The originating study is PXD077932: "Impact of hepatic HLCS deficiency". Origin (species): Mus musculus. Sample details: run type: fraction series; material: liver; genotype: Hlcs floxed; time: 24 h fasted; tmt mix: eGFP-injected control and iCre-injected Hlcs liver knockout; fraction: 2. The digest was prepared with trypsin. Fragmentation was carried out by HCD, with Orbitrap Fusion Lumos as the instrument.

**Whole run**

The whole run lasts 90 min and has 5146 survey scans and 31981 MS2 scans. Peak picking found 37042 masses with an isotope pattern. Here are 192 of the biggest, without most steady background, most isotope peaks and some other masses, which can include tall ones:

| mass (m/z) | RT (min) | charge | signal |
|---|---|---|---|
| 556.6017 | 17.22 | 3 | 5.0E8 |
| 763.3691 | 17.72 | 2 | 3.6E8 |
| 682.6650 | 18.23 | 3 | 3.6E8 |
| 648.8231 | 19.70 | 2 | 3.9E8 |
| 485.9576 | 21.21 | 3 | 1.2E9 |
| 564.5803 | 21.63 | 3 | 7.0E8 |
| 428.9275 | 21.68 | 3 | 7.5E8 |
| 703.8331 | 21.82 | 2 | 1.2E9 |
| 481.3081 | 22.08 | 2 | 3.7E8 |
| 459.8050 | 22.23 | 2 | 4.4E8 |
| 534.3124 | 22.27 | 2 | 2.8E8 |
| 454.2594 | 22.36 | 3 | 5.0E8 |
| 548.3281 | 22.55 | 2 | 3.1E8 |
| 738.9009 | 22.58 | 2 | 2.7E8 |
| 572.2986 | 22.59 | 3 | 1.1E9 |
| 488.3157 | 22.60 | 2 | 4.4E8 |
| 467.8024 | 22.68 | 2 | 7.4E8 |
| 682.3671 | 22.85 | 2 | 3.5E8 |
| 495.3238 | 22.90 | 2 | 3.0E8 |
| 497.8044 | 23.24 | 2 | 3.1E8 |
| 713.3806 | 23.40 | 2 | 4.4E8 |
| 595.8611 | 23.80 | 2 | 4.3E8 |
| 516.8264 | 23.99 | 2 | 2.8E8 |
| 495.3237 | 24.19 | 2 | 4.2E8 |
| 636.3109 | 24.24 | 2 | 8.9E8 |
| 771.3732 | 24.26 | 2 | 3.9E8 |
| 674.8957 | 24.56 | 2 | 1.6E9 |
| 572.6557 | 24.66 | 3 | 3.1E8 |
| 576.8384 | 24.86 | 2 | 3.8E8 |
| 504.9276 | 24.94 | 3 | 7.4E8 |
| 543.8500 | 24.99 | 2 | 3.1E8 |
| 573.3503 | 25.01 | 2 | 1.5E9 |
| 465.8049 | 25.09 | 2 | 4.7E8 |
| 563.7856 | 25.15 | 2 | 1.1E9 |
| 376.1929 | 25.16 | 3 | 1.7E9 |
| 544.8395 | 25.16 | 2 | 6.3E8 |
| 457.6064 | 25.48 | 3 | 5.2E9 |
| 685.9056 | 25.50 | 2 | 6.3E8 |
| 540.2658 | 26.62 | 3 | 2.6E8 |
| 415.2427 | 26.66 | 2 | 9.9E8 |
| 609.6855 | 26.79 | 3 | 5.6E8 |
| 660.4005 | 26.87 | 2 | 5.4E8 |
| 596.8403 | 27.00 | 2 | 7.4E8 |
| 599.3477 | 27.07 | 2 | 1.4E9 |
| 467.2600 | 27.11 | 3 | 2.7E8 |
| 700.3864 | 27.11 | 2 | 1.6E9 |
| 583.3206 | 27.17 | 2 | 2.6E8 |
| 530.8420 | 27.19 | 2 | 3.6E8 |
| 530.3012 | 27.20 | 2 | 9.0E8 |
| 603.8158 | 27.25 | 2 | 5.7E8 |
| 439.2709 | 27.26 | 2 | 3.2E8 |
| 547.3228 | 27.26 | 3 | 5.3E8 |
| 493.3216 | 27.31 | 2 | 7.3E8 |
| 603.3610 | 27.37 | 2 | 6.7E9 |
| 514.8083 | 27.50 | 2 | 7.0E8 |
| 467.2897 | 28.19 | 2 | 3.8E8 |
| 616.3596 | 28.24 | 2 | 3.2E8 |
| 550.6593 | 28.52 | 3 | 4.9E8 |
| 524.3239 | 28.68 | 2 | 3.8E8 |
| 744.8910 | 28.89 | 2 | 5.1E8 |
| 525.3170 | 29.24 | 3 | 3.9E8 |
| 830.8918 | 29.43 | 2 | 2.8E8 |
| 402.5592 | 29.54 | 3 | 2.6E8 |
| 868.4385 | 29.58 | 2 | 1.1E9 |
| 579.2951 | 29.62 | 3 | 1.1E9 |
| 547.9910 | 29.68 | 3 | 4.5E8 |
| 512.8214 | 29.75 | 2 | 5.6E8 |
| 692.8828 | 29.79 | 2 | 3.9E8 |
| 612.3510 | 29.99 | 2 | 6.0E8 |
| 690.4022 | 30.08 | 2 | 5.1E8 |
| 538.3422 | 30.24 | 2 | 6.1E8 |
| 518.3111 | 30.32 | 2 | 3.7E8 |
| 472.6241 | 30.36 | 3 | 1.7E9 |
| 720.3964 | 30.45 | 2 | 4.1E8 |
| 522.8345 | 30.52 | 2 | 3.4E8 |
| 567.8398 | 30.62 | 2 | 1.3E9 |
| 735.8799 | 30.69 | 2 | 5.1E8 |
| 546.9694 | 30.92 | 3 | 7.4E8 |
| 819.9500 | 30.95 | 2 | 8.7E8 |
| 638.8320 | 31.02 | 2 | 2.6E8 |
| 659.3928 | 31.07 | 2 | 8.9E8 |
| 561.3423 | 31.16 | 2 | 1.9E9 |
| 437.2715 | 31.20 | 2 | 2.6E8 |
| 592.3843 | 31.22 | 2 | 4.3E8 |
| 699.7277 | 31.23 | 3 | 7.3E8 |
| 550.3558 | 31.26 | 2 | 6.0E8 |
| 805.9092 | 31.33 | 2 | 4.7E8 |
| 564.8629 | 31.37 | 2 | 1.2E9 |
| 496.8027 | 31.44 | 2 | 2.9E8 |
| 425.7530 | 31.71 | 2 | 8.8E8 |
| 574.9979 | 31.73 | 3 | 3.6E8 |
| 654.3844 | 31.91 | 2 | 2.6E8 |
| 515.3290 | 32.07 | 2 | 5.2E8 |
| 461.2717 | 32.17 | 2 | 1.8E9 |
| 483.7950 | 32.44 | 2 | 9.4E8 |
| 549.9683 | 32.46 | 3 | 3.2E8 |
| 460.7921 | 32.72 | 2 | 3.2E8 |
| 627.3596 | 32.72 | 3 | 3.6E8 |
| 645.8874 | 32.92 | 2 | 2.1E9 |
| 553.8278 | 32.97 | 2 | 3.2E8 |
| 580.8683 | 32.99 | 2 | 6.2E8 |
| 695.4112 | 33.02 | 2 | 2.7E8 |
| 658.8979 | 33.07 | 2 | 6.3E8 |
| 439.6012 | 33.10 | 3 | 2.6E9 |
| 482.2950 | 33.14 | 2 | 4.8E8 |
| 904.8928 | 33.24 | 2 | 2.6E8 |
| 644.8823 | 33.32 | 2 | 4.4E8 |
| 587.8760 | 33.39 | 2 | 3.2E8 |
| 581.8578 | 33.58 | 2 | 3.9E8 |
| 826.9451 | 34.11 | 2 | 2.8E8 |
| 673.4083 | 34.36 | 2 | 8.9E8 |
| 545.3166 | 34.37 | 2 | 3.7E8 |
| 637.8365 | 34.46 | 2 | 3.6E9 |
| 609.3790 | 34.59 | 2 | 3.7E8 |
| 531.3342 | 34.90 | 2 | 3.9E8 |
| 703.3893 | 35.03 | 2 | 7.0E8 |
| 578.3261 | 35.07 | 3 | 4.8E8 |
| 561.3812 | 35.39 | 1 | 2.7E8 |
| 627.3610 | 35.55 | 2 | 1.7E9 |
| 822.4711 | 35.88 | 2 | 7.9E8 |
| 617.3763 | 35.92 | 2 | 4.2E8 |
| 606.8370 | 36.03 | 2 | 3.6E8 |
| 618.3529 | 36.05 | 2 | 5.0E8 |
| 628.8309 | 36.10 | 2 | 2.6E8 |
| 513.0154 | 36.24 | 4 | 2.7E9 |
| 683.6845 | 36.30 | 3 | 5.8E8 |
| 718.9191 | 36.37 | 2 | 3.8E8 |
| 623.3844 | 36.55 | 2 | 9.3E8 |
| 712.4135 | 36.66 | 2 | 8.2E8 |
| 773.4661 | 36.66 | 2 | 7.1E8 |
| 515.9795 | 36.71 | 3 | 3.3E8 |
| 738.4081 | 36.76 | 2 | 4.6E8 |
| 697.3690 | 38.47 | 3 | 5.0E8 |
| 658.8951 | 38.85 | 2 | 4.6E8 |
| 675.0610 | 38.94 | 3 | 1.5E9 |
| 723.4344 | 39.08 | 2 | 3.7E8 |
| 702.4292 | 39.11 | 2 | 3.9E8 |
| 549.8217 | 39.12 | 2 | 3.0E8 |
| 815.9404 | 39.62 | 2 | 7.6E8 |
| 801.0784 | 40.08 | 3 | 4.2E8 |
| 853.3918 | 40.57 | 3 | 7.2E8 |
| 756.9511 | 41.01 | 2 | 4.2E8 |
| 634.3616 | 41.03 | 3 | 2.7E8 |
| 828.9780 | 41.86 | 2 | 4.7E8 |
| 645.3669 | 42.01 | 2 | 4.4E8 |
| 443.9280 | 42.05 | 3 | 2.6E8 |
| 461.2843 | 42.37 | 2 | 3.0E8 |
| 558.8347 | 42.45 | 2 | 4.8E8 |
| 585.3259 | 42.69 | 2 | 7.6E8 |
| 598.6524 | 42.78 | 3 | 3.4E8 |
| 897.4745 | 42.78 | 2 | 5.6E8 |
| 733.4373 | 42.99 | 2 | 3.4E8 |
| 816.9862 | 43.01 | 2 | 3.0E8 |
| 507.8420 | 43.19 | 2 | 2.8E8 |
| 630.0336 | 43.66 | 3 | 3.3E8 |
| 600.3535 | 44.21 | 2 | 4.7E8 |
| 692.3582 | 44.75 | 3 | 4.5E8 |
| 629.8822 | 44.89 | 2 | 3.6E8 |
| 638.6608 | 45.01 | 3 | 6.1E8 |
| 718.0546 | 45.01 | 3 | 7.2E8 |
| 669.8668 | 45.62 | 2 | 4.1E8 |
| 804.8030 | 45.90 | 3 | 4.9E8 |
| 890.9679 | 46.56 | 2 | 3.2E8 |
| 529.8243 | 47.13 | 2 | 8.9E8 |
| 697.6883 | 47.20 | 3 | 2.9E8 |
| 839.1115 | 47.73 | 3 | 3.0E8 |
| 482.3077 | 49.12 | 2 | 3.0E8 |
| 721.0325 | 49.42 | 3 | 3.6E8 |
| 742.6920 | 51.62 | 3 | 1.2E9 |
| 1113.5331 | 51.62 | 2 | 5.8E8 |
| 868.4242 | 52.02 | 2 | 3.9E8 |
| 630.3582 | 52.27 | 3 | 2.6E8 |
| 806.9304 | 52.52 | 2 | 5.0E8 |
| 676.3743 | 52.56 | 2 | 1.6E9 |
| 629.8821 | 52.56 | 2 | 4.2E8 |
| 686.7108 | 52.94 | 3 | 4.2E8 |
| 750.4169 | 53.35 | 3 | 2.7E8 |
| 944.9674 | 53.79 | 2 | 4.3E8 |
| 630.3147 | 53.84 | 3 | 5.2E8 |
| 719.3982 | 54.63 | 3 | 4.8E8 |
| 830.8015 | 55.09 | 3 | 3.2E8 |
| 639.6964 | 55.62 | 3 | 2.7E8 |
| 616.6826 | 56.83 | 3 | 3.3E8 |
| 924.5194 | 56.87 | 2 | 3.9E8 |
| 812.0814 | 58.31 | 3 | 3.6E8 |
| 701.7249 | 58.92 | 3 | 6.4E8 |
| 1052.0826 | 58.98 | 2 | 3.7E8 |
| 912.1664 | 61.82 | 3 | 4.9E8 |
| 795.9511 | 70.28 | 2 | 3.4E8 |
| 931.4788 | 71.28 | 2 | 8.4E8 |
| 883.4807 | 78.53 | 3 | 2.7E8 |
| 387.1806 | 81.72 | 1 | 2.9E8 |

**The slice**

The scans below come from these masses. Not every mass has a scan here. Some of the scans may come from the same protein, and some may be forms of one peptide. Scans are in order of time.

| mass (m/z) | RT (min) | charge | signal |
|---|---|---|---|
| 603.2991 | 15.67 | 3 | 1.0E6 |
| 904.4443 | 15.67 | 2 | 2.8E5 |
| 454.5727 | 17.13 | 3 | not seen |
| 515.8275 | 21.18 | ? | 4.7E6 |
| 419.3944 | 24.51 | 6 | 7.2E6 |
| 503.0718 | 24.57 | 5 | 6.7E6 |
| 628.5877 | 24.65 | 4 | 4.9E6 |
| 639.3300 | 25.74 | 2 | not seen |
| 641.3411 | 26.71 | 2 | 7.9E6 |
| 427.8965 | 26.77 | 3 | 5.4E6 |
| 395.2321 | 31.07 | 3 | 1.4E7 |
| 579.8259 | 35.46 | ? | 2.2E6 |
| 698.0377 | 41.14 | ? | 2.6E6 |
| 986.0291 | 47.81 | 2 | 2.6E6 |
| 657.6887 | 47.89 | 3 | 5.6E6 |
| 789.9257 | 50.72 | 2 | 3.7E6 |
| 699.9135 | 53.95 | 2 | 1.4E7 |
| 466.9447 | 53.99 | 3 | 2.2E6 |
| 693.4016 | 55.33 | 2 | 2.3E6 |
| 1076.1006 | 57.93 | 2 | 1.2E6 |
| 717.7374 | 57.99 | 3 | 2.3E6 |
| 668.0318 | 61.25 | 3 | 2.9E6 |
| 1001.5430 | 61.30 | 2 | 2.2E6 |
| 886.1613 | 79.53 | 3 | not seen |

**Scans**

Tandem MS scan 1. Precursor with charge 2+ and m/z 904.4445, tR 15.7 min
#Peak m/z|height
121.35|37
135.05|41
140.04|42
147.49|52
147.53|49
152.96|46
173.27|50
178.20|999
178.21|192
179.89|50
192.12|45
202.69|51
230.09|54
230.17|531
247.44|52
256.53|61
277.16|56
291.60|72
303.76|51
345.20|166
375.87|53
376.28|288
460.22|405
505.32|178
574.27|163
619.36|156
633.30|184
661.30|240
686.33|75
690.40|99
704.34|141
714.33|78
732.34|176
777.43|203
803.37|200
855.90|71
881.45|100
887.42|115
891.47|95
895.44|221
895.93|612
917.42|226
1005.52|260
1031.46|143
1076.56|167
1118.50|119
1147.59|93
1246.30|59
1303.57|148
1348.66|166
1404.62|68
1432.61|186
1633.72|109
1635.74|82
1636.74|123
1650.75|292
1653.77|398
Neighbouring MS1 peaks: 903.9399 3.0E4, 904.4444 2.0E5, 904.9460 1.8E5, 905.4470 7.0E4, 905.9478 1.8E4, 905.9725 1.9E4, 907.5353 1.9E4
Suggested sequence: [TMT6plex]-DDNSAANNSANEK[TMT6plex], probability 0.99
From: Eukaryotic translation initiation factor 4 gamma 2 (Eif4g2, Q62448)
Labelled peaks:
mz,ion
230.17,tag ion
345.20,b1
376.28,y1
460.22,b2
505.32,y2
574.27,b3
619.36,y3
633.30,a4
661.30,b4
690.40,y4
704.34,a5
714.33,b5-18
732.34,b5
777.43,y5
803.37,b6
891.47,y6
895.44,prec-18^2+
895.93,prec-17^2+
917.42,b7
1005.52,y7
1031.46,b8
1076.56,y8
1118.50,b9
1147.59,y9
1303.57,b11
1348.66,y11
1404.62,a12
1432.61,b12

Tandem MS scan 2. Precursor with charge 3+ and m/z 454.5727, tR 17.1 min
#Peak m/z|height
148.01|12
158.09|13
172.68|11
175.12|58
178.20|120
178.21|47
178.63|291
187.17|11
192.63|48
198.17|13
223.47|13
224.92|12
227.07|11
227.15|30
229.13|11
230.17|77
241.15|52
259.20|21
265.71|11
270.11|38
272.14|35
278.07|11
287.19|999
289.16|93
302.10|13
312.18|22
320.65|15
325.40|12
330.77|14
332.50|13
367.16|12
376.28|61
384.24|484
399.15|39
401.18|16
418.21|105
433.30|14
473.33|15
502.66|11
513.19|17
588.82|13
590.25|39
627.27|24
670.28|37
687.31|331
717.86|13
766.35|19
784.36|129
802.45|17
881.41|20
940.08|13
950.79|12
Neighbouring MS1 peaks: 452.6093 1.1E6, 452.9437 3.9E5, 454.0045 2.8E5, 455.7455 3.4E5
Suggested sequence: [TMT6plex]-GPPPPPGDENR, probability 0.99
From: Splicing factor 3B subunit 2 (Sf3b2, Q3UJB0)
Labelled peaks:
mz,ion
158.09,y1-17
175.12,y1
230.17,tag ion
259.20,a1
270.11,int PGD
272.14,y2-17
287.19,b1
289.16,y2
302.10,int GDE
367.16,int PPGD
384.24,b2
399.15,int PGDE
401.18,y3-17
418.21,y3
513.19,int PGDEN
590.25,y5
670.28,y6-17
687.31,y6
766.35,y7-18
784.36,y7
881.41,y8

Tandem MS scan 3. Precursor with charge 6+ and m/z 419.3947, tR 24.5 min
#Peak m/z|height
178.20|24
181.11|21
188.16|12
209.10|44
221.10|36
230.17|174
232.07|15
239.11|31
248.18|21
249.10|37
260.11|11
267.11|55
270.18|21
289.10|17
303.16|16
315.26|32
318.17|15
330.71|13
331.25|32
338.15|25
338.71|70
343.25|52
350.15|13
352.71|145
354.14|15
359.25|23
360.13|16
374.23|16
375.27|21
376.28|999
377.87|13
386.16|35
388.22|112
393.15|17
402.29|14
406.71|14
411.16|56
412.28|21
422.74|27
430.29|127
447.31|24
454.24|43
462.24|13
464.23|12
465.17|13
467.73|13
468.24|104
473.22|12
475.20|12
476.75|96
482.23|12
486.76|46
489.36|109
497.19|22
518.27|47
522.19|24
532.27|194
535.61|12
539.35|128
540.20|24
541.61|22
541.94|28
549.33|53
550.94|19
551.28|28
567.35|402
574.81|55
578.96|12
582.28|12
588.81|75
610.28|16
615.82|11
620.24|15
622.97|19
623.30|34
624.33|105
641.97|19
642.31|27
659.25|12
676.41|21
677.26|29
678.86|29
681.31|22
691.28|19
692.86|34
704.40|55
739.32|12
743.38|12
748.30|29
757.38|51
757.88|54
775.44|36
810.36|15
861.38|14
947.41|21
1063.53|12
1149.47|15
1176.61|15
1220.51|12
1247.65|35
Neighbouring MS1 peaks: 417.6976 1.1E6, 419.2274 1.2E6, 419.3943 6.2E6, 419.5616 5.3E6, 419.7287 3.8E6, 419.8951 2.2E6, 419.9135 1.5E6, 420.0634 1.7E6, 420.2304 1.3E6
Suggested sequence: [TMT6plex]-LSHHAC[Carbamidomethyl]QIAHEHTDGVIK[TMT6plex], probability 0.99
From: Cytochrome P450 4A14 (Cyp4a14, O35728)
Labelled peaks:
mz,ion
181.11,int HA-28
209.10,int HA
221.10,int HT-18
230.17,tag ion
232.07,int AC[Carbamidomethyl]
239.11,int HT
249.10,int HE-18
267.11,int HE
270.18,int GVI
289.10,int C[Carbamidomethyl]Q
315.26,a1
338.15,int AHE
343.25,b1
352.71,b4^2+
354.14,int HTD
359.25,y1-17
360.13,int AC[Carbamidomethyl]Q
376.28,y1
388.22,b5^2+
402.29,a2
411.16,int HTDG
412.28,b2-18
430.29,b2
462.24,b10^3+
468.24,b6^2+
473.22,int AC[Carbamidomethyl]QI
475.20,int AHEH
489.36,y2
497.19,int HAC[Carbamidomethyl]Q
532.27,b7^2+
539.35,a3
549.33,b3-18
550.94,b12^3+
551.28,b12^3+ isotope
567.35,b3
588.81,b8^2+
615.82,b9-17^2+
622.97,b14^3+
623.30,b14^3+ isotope
624.33,b9^2+
641.97,b15^3+
642.31,b15^3+ isotope
676.41,a4
692.86,b10^2+
704.40,b4
757.38,b11^2+
757.88,b11^2+ isotope
775.44,b5
1063.53,b7
1176.61,b8
1247.65,b9

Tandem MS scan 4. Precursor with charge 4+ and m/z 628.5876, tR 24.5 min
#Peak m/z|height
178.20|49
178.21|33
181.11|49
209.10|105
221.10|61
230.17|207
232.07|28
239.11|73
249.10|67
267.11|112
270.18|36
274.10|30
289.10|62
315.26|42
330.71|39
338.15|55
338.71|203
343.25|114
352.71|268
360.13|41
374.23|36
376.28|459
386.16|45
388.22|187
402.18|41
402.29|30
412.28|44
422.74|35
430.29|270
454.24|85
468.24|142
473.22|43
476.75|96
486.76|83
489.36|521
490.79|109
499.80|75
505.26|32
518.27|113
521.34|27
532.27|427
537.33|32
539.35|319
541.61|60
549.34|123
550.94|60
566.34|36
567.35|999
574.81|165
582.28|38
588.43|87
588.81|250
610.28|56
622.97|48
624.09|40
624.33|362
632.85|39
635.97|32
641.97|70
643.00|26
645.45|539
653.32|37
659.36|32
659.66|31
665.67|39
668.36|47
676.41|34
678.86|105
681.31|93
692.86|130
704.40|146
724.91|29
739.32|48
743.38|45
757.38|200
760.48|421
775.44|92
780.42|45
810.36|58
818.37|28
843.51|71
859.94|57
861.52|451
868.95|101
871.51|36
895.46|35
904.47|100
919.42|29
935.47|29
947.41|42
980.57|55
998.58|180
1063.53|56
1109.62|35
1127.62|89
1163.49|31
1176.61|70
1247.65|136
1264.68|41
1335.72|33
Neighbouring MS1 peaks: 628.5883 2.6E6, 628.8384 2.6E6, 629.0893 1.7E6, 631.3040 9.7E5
The same neutral mass as scan 3, at another charge and at about the same time. Shared peaks include scan 3's b9^2+, b10^2+, b11^2+, b12^3+, b14^3+, b15^3+, y1 and y2.
Suggested sequence: [TMT6plex]-LSHHAC[Carbamidomethyl]QIAHEHTDGVIK[TMT6plex], probability 0.99
From: Cytochrome P450 4A14 (Cyp4a14, O35728)
Labelled peaks:
mz,ion
181.11,int HA-28
209.10,int HA
221.10,int HT-18
230.17,tag ion
232.07,int AC[Carbamidomethyl]
239.11,int HT
249.10,int HE-18
267.11,int HE
270.18,int GVI
274.10,int TDG
289.10,int C[Carbamidomethyl]Q
315.26,a1
338.15,int AHE
343.25,b1
352.71,b4^2+
360.13,int AC[Carbamidomethyl]Q
376.28,y1
388.22,b5^2+
402.18,int C[Carbamidomethyl]QI
402.29,a2
412.28,b2-18
430.29,b2
468.24,b6^2+
473.22,int AC[Carbamidomethyl]QI
489.36,y2
490.79,y7-18^2+
499.80,y7^2+
505.26,b11^3+
532.27,b7^2+
539.35,a3
549.34,b3-18
550.94,b12^3+
567.35,b3
588.43,y3
588.81,b8^2+
622.97,b14^3+
624.09,prec-18^4+
624.33,b9^2+
632.85,y9^2+
641.97,b15^3+
645.45,y4
659.36,y10-18^2+
668.36,y10^2+
676.41,a4
692.86,b10^2+
704.40,b4
724.91,y11^2+
757.38,b11^2+
760.48,y5
775.44,b5
780.42,y12-17^2+
843.51,y6-18
859.94,y13-18^2+
861.52,y6
868.95,y13^2+
895.46,y14-18^2+
904.47,y14^2+
935.47,b6
980.57,y7-18
998.58,y7
1063.53,b7
1109.62,y8-18
1127.62,y8
1176.61,b8
1247.65,b9
1264.68,y9
1335.72,y10

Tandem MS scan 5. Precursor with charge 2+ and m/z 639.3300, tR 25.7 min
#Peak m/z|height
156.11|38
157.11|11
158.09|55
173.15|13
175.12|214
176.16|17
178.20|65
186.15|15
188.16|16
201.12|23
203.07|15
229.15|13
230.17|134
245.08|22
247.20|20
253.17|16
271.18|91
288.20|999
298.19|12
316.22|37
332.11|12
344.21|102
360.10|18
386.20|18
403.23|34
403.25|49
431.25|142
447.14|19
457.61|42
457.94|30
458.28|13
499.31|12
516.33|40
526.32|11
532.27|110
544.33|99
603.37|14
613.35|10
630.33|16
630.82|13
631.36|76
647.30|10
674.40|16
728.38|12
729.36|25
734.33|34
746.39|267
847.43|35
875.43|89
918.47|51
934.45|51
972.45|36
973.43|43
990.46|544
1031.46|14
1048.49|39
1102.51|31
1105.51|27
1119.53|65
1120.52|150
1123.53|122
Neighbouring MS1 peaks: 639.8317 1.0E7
Suggested sequence: [TMT6plex]-NSLSDEDLR, probability 0.99
From: Cytochrome P450 4A14 (Cyp4a14, O35728)
Labelled peaks:
mz,ion
157.11,y1-18
158.09,y1-17
175.12,y1
201.12,int SL
203.07,int SD
230.17,tag ion
245.08,int DE
271.18,y2-17
288.20,y2
316.22,a1
332.11,int SDE
344.21,b1
360.10,int DED
386.20,y3-17
403.23,y3
403.25,a2
431.25,b2
447.14,int SDED
516.33,a3
526.32,b3-18
532.27,y4
544.33,b3
603.37,a4
613.35,b4-18
630.33,prec-18^2+
630.82,prec-17^2+
631.36,b4
647.30,y5
728.38,b5-18
729.36,b5-17
734.33,y6
746.39,b5
875.43,b6
934.45,y8
972.45,b7-18
973.43,b7-17
990.46,b7

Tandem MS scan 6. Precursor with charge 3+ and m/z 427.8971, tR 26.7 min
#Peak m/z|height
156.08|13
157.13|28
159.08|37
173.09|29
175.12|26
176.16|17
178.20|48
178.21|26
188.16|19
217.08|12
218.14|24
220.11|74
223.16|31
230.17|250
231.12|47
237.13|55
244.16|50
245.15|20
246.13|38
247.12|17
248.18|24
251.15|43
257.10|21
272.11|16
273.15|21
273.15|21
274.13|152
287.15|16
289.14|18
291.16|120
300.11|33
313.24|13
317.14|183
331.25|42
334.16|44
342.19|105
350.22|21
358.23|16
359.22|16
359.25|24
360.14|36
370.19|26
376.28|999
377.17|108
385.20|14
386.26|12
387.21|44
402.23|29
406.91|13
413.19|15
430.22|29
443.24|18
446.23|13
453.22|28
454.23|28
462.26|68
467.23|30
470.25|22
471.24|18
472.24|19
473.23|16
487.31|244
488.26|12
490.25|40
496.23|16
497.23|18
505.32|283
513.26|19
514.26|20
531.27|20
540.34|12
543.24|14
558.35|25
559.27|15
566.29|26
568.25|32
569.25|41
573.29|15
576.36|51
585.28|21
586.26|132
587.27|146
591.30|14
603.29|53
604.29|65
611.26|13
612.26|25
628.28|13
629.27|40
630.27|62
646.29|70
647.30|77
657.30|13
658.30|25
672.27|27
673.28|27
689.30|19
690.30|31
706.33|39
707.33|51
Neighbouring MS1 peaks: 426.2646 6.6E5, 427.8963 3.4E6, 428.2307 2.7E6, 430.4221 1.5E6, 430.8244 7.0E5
Suggested sequence: [TMT6plex]-AM[Oxidation]EEAEK[TMT6plex], probability 0.85
From: Voltage-dependent calcium channel beta subunit-associated regulatory protein (Cbarp, Q66L44)
Labelled peaks:
mz,ion
230.17,tag ion
244.16,y2-18^2+
359.25,y1-17
376.28,y1
487.31,y2-18
505.32,y2
558.35,y3-18
559.27,b3-18
576.36,y3
706.33,b4

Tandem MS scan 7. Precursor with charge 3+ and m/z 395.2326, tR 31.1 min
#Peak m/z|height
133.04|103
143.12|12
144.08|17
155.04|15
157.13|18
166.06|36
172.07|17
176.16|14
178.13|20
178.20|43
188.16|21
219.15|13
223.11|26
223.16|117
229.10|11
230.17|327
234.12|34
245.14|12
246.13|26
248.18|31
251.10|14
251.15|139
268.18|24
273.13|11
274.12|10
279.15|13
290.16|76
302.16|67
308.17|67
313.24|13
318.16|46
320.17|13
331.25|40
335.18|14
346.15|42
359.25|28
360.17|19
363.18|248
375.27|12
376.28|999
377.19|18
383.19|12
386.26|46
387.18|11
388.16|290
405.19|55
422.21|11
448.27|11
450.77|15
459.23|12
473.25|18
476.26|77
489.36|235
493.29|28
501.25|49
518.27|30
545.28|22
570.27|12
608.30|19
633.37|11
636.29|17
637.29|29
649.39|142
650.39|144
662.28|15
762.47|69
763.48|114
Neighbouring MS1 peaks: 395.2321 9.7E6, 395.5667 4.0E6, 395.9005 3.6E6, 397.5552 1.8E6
Suggested sequence: NGIHLC[Carbamidomethyl]LK[TMT6plex], probability 0.99
From: Cytochrome P450 4A14 (Cyp4a14, O35728)
Labelled peaks:
mz,ion
133.04,immonium C(cam)
144.08,a2
155.04,b2-17
172.07,b2
230.17,tag ion
308.17,int GIH
359.25,y1-17
376.28,y1
405.19,b4-17
422.21,b4
489.36,y2
518.27,b5-17
649.39,y3
762.47,y4

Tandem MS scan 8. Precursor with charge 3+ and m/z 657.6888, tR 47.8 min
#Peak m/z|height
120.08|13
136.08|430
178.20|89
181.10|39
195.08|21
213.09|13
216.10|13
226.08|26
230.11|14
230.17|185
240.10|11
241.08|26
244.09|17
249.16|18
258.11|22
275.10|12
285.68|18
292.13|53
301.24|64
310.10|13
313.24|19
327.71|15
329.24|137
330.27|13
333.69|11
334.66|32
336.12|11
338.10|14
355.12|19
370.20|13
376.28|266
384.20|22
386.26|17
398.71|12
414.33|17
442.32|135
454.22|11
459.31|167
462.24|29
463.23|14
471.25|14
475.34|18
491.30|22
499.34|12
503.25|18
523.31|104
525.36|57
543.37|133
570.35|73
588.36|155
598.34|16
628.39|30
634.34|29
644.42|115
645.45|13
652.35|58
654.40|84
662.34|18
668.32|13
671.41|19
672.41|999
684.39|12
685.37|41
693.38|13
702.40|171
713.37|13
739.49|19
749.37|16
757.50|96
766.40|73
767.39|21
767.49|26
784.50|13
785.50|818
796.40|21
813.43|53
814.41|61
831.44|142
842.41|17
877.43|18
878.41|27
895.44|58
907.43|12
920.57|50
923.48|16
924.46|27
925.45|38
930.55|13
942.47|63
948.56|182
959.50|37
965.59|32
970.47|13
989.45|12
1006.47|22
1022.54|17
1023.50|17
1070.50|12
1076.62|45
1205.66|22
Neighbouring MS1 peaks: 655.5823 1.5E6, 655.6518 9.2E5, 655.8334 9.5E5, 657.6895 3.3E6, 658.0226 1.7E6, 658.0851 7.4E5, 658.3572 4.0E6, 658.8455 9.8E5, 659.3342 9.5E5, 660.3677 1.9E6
Suggested sequence: [TMT6plex]-VITELYQENEM[Oxidation]K[TMT6plex], probability 0.99
From: Melanoma inhibitory activity protein 2 (Mia2, Q91ZV0)
Labelled peaks:
mz,ion
136.08,immonium Y
216.10,int EN-28
226.08,int EN-18
230.11,int QE-28
230.17,tag ion
240.10,int QE-18
244.09,int EN
258.11,int QE
292.13,int YQ
301.24,a1
329.24,b1
376.28,y1
414.33,a2
442.32,b2
459.31,y2-64
503.25,y6-18^2+
523.31,y2
525.36,b3-18
543.37,b3
588.36,y3-64
634.34,y3-18
644.42,a4
652.35,y3
654.40,b4-18
672.41,b4
702.40,y4-64
749.37,y4-17
757.50,a5
766.40,y4
767.49,b5-18
785.50,b5
831.44,y5-64
877.43,y5-18
878.41,y5-17
895.44,y5
920.57,a6
930.55,b6-18
948.56,b6
959.50,y6-64
1006.47,y6-17
1023.50,y6
1076.62,b7
1205.66,b8

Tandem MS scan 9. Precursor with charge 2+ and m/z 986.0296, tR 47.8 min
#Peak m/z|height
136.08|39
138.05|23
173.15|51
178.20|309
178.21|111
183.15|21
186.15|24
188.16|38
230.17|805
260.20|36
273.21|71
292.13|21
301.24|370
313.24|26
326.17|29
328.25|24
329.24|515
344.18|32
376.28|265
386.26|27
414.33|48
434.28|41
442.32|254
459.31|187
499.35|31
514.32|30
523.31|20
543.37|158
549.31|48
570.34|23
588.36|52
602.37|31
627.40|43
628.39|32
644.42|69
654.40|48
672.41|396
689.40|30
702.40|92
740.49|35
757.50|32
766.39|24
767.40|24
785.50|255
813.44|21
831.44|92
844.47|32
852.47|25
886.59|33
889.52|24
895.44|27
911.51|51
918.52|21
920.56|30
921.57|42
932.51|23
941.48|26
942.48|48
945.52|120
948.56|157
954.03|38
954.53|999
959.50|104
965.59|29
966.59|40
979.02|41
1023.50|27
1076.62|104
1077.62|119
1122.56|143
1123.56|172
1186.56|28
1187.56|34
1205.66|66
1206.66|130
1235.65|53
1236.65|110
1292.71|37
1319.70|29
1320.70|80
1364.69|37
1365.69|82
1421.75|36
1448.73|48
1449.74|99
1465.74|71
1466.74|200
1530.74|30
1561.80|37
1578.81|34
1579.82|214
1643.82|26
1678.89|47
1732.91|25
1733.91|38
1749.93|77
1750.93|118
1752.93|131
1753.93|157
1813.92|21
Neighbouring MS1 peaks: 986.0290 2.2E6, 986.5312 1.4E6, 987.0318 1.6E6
The same neutral mass as scan 8, at another charge and at about the same time. The peaks in common include that scan's b6, b7, b8, y1, y2, y4, y5 and y6.
Suggested sequence: [TMT6plex]-VITELYQENEM[Oxidation]K[TMT6plex], probability 0.99
From: Melanoma inhibitory activity protein 2 (Mia2, Q91ZV0)
Labelled peaks:
mz,ion
136.08,immonium Y
230.17,tag ion
301.24,a1
326.17,int ITE-18
329.24,b1
344.18,int ITE
376.28,y1
414.33,a2
442.32,b2
459.31,y2-64
523.31,y2
543.37,b3
588.36,y3-64
644.42,a4
654.40,b4-18
672.41,b4
702.40,y4-64
757.50,a5
766.39,y4
785.50,b5
831.44,y5-64
895.44,y5
920.56,a6
948.56,b6
954.03,prec-64^2+
959.50,y6-64
1023.50,y6
1076.62,b7
1077.62,b7 isotope
1122.56,y7-64
1123.56,y7-64 isotope
1186.56,y7
1187.56,y7 isotope
1205.66,b8
1235.65,y8-64
1319.70,b9
1364.69,y9-64
1448.73,b10
1465.74,y10-64

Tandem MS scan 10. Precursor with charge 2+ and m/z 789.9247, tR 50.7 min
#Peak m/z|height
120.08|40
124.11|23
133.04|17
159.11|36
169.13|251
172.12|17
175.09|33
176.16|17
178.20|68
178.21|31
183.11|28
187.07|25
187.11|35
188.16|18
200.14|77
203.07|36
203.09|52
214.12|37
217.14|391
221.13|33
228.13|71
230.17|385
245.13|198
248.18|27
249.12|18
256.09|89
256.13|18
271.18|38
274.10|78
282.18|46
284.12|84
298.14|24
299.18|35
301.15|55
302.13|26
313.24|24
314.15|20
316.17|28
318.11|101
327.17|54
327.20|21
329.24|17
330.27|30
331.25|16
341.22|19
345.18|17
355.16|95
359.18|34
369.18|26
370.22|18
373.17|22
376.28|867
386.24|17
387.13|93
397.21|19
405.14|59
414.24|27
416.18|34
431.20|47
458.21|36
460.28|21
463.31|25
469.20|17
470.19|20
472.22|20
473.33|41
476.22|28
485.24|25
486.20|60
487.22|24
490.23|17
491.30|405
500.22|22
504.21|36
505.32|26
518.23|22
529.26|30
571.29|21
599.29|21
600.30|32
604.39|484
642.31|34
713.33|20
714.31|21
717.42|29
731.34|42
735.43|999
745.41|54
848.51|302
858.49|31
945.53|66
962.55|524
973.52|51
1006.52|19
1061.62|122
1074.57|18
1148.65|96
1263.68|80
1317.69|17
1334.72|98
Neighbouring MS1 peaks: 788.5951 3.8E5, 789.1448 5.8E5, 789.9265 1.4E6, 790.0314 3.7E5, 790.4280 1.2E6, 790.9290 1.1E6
Suggested sequence: IMADSVNIMLDK[TMT6plex], probability 0.99
From: Cytochrome P450 4A14 (Cyp4a14, O35728)
Labelled peaks:
mz,ion
159.11,int SV-28
175.09,int MA-28
187.07,int AD
187.11,int SV
200.14,int NI-28
203.07,int DS
203.09,int MA
214.12,int VN
217.14,a2
228.13,int NI
230.17,tag ion
245.13,b2
256.09,int ADS-18
274.10,int ADS
284.12,int DSV-18
301.15,int SVN
302.13,int DSV
316.17,b3
318.11,int MAD
327.20,int VNI
359.18,int NIM
373.17,int ADSV
376.28,y1
405.14,int MADS
414.24,int SVNI
416.18,int DSVN
431.20,b4
490.23,a5
491.30,y2
500.22,b5-18
518.23,b5
599.29,b6-18
604.39,y3
713.33,b7-18
714.31,b7-17
717.42,y4-18
731.34,b7
735.43,y4
848.51,y5
945.53,y6-17
962.55,y6
1061.62,y7
1148.65,y8
1263.68,y9
1317.69,y10-17
1334.72,y10

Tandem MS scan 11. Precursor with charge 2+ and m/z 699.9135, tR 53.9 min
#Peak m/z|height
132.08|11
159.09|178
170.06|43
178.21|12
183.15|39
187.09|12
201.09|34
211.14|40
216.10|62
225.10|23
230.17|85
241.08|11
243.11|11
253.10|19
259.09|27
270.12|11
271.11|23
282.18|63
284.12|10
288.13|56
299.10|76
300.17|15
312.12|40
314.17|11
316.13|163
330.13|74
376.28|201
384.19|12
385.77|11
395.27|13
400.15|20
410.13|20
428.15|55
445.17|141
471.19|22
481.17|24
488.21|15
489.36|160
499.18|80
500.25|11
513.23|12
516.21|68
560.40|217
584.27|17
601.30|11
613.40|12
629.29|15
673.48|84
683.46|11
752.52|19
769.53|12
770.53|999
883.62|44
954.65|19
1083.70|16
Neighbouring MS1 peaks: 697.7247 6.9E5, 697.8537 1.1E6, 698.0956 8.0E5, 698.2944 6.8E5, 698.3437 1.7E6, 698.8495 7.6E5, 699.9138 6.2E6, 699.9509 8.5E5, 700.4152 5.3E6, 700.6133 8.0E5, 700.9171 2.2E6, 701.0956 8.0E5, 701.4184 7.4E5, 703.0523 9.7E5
Suggested sequence: WEEAIPLALK[TMT6plex], probability 0.99
From: Leukotriene A-4 hydrolase (Lta4h, P24527)
Labelled peaks:
mz,ion
159.09,immonium W
183.15,int IP-28
201.09,int EA
211.14,int IP
230.17,tag ion
241.08,int EE-18
259.09,int EE
282.18,int AIP
288.13,a2
312.12,int EEA-18
314.17,int EAI
316.13,b2
330.13,int EEA
376.28,y1
385.77,y5^2+
395.27,int AIPL
445.17,b3
488.21,a4
489.36,y2
516.21,b4
560.40,y3
601.30,a5
629.29,b5
673.48,y4
770.53,y5
883.62,y6
954.65,y7
1083.70,y8

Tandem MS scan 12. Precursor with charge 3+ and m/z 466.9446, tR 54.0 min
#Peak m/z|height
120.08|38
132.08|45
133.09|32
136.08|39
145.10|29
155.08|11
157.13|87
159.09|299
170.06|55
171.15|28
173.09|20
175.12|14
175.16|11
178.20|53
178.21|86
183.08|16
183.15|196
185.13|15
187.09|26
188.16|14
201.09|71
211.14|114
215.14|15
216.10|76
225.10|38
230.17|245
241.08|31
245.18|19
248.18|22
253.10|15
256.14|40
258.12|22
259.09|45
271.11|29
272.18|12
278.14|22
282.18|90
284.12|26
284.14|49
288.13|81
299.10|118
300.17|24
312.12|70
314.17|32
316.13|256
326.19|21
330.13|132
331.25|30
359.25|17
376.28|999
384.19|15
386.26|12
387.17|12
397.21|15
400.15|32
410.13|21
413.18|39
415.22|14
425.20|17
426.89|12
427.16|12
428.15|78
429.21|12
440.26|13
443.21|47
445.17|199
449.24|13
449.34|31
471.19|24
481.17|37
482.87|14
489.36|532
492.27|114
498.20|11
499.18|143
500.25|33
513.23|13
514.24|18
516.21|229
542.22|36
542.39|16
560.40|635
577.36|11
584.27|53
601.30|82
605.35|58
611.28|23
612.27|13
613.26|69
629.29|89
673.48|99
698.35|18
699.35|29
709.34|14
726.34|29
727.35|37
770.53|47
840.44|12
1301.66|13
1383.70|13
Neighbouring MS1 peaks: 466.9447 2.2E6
Same neutral mass as scan 11, in a different charge state and at about the same time. Recurring here: scan 11's b3, b4, b5, y1, y2, y3, y4 and y5.
Suggested sequence: WEEAIPLALK[TMT6plex], probability 0.99
From: Leukotriene A-4 hydrolase (Lta4h, P24527)
Labelled peaks:
mz,ion
157.13,int AI-28
159.09,immonium W
173.09,int EA-28
183.08,int EA-18
183.15,int IP-28
185.13,int AI
201.09,int EA
211.14,int IP
230.17,tag ion
241.08,int EE-18
245.18,y2^2+
259.09,int EE
282.18,int AIP
288.13,a2
312.12,int EEA-18
314.17,int EAI
316.13,b2
330.13,int EEA
359.25,y1-17
376.28,y1
427.16,b3-18
443.21,int EEAI
445.17,b3
489.36,y2
498.20,b4-18
516.21,b4
542.39,y3-18
560.40,y3
601.30,a5
611.28,b5-18
629.29,b5
673.48,y4
698.35,a6
726.34,b6
770.53,y5

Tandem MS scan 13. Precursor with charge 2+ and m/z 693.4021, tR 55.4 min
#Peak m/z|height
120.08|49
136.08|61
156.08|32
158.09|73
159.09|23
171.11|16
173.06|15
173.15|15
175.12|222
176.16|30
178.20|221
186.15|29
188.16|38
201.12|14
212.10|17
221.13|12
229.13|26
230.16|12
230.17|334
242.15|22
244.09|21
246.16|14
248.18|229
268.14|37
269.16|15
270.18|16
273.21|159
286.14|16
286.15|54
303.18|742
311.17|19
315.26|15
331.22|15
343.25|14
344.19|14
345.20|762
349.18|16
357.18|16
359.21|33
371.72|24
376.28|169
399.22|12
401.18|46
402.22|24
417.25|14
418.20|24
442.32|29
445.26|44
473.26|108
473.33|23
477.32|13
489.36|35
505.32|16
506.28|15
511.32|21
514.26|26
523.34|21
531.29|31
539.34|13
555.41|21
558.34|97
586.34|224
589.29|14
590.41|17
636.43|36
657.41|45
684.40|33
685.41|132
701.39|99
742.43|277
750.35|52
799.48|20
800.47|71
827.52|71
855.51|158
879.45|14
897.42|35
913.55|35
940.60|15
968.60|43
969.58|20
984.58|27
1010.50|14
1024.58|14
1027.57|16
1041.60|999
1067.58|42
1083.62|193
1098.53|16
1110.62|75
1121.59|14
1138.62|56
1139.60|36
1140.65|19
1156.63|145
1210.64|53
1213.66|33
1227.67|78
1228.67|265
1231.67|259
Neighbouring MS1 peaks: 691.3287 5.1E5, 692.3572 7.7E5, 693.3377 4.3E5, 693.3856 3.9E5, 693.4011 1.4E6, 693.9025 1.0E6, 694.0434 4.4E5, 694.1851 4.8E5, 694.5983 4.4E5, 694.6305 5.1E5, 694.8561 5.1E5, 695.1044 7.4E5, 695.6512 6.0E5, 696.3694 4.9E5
Suggested sequence: [TMT6plex]-N[Deamidated]GALVGLLDGAR, probability 0.99
From: ATP-binding cassette sub-family C member 6 (Abcc6, Q9R1S7)
Labelled peaks:
mz,ion
158.09,y1-17
171.11,int GL
173.06,int DG
175.12,y1
229.13,y2-17
230.17,tag ion
242.15,int GAL
244.09,int DGA
246.16,y2
270.18,int LVG
286.14,int LDG
286.15,y3-17
303.18,y3
345.20,b1
357.18,int LDGA
399.22,int GLLD
401.18,y4-17
402.22,b2
418.20,y4
445.26,a3
473.26,b3
514.26,y5-17
531.29,y5
558.34,a4
586.34,b4
657.41,a5
684.40,prec-18^2+
685.41,b5
701.39,y7
742.43,b6
800.47,y8
827.52,a7
855.51,b7
913.55,y9
940.60,a8
968.60,b8
984.58,y10
1024.58,y11-17
1041.60,y11
1083.62,b9
1140.65,b10

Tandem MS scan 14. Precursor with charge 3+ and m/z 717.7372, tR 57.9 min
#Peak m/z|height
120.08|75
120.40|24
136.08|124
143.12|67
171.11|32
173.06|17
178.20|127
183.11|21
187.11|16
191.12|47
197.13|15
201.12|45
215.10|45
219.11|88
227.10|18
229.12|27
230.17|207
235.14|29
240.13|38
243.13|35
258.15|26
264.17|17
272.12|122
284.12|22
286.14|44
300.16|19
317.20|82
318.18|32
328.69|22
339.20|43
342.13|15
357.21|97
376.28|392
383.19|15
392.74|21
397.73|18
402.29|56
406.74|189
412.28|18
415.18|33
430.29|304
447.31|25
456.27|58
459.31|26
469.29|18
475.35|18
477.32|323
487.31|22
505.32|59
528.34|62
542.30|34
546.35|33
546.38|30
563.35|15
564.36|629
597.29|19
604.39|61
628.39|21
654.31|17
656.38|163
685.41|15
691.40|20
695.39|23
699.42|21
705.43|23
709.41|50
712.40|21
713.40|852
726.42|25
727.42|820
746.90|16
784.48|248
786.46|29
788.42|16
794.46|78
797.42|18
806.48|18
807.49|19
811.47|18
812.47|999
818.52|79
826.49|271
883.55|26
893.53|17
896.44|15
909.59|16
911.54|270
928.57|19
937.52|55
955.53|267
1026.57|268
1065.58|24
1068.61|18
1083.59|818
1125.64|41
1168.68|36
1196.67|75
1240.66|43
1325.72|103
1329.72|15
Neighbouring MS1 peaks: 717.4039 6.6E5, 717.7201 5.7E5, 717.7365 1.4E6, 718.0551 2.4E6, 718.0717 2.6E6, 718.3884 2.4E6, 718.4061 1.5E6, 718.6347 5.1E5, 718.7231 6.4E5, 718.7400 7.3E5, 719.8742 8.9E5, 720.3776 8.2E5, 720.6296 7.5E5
Suggested sequence: [TMT6plex]-SLPEGVVDGIEVYSTK[TMT6plex], probability 0.99
From: Inter-alpha-trypsin inhibitor heavy chain H3 (Itih3, Q61704)
Labelled peaks:
mz,ion
136.08,immonium Y
143.12,int GI-28
171.11,int GI
173.06,int DG
187.11,int VD-28
201.12,int EV-28
215.10,int VD
227.10,int PE
229.12,int EV
230.17,tag ion
243.13,int IE
272.12,int VDG
284.12,int PEG
286.14,int EGV
300.16,int GIE
317.20,b1
376.28,y1
383.19,int PEGV
402.29,a2
412.28,b2-18
415.18,int DGIE
430.29,b2
459.31,y2-18
477.32,y2
546.35,y3-18
564.36,y3
597.29,int PEGVVD
628.39,a4
656.38,b4
685.41,a5
695.39,b5-18
709.41,y4-18
713.40,b5
727.42,y4
784.48,a6
794.46,b6-18
812.47,b6
826.49,y5
883.55,a7
893.53,b7-18
911.54,b7
937.52,y6-18
955.53,y6
1026.57,b8
1065.58,b9-18
1068.61,y7
1083.59,b9
1125.64,y8
1168.68,a10
1196.67,b10
1240.66,y9
1325.72,b11

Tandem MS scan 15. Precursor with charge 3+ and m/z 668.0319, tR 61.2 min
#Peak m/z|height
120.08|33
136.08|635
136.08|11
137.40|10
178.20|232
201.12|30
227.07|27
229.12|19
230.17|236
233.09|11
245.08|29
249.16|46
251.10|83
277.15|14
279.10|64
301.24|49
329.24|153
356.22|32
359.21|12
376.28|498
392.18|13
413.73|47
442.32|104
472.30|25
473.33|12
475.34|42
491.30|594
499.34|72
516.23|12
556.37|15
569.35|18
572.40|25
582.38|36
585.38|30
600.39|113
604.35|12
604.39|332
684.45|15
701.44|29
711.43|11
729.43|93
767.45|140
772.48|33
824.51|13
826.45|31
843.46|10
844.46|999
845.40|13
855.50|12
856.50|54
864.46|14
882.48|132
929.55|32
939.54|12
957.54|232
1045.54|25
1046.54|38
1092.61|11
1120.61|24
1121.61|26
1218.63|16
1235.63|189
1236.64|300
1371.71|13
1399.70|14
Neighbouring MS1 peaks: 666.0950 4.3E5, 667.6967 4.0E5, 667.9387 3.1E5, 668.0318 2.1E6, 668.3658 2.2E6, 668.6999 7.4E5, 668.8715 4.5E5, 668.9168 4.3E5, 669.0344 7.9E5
Suggested sequence: [TMT6plex]-VLGTEDLYDYIDK[TMT6plex], probability 0.99
From: Casein kinase II subunit alpha (Csnk2a1, Q60737)
Labelled peaks:
mz,ion
136.08,immonium Y
201.12,int DL-28
227.07,int ED-18
229.12,int DL
230.17,tag ion
245.08,int ED
249.16,int LY-28
251.10,int YD-28
277.15,int LY
279.10,int YD
301.24,a1
329.24,b1
376.28,y1
392.18,int DLY
442.32,b2
491.30,y2
499.34,b3
572.40,a4
582.38,b4-18
600.39,b4
604.39,y3
701.44,a5
711.43,b5-18
729.43,b5
767.45,y4
826.45,b6-18
844.46,b6
864.46,y5-18
882.48,y5
929.55,a7
939.54,b7-18
957.54,b7
1045.54,y6
1092.61,a8
1120.61,b8
1121.61,b8 isotope
1235.63,b9

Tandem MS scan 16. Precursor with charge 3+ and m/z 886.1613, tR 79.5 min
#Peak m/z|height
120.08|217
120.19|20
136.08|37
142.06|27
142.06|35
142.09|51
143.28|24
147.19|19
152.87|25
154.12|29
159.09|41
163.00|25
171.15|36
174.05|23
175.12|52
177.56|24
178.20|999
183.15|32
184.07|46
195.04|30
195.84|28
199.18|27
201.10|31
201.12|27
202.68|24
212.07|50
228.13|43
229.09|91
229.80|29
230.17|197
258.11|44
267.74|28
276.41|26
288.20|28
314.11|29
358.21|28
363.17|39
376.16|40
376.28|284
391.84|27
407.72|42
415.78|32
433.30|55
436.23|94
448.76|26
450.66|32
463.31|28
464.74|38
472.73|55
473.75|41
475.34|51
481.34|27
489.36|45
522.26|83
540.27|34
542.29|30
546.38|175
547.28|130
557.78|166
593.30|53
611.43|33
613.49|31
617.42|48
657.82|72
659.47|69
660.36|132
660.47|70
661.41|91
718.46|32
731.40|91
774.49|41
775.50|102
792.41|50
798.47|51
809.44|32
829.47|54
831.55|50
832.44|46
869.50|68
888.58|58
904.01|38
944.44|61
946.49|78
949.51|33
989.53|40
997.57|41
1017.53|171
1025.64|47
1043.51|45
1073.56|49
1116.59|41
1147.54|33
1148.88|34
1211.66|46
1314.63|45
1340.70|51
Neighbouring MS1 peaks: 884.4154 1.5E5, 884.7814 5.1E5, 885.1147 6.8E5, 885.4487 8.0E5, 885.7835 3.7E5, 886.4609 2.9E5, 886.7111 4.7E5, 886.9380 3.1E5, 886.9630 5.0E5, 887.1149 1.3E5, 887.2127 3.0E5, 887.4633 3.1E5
Suggested sequence: [TMT6plex]-EETPEEVAAEVLAEVITAAVK[TMT6plex], probability 0.90
From: A-kinase anchor protein 8 (Akap8, Q9DBR0)
Labelled peaks:
mz,ion
230.17,tag ion
376.28,y1
475.34,y2
546.38,y3
617.42,y4
718.46,y5
831.55,y6
944.44,b6
1043.51,b7
1314.63,b10

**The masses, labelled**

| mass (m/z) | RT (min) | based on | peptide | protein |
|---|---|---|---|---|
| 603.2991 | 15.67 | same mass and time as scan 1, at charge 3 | [TMT6plex]-DDNSAANNSANEK[TMT6plex] | Eif4g2 |
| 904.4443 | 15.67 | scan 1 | [TMT6plex]-DDNSAANNSANEK[TMT6plex] | Eif4g2 |
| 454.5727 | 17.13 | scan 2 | [TMT6plex]-GPPPPPGDENR | Sf3b2 |
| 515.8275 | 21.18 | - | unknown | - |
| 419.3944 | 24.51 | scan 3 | [TMT6plex]-LSHHAC[Carbamidomethyl]QIAHEHTDGVIK[TMT6plex] | Cyp4a14 |
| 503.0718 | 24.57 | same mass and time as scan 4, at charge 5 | [TMT6plex]-LSHHAC[Carbamidomethyl]QIAHEHTDGVIK[TMT6plex] | Cyp4a14 |
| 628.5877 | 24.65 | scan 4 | [TMT6plex]-LSHHAC[Carbamidomethyl]QIAHEHTDGVIK[TMT6plex] | Cyp4a14 |
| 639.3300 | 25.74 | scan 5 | [TMT6plex]-NSLSDEDLR | Cyp4a14 |
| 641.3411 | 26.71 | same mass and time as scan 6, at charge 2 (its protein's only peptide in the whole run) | [TMT6plex]-AM[Oxidation]EEAEK[TMT6plex] | Cbarp (rests on one peptide) |
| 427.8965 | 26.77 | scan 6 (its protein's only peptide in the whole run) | [TMT6plex]-AM[Oxidation]EEAEK[TMT6plex] | Cbarp (rests on one peptide) |
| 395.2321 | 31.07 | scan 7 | NGIHLC[Carbamidomethyl]LK[TMT6plex] | Cyp4a14 |
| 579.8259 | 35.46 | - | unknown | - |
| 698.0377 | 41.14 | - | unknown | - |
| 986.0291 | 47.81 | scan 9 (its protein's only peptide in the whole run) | [TMT6plex]-VITELYQENEM[Oxidation]K[TMT6plex] | Mia2 (rests on one peptide) |
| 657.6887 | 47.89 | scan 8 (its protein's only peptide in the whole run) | [TMT6plex]-VITELYQENEM[Oxidation]K[TMT6plex] | Mia2 (rests on one peptide) |
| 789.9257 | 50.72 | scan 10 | IMADSVNIMLDK[TMT6plex] | Cyp4a14 |
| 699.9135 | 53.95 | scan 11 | WEEAIPLALK[TMT6plex] | Lta4h |
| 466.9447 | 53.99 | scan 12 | WEEAIPLALK[TMT6plex] | Lta4h |
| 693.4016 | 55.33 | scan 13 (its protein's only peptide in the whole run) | [TMT6plex]-N[Deamidated]GALVGLLDGAR | Abcc6 (rests on one peptide) |
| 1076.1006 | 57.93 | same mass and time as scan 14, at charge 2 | [TMT6plex]-SLPEGVVDGIEVYSTK[TMT6plex] | Itih3 |
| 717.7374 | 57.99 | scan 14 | [TMT6plex]-SLPEGVVDGIEVYSTK[TMT6plex] | Itih3 |
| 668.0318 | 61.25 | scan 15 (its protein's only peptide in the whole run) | [TMT6plex]-VLGTEDLYDYIDK[TMT6plex] | Csnk2a1 (rests on one peptide) |
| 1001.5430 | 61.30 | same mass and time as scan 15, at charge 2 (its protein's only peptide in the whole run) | [TMT6plex]-VLGTEDLYDYIDK[TMT6plex] | Csnk2a1 (rests on one peptide) |
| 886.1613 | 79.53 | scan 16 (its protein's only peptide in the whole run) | [TMT6plex]-EETPEEVAAEVLAEVITAAVK[TMT6plex] | Akap8 (rests on one peptide) |

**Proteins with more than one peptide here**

- Scans 3, 4, 5, 7 and 10: 4 peptides of Cytochrome P450 4A14 (Cyp4a14, O35728). These scans cover residues 158-169, 248-265, 301-309 and 497-504 of its 507 residues.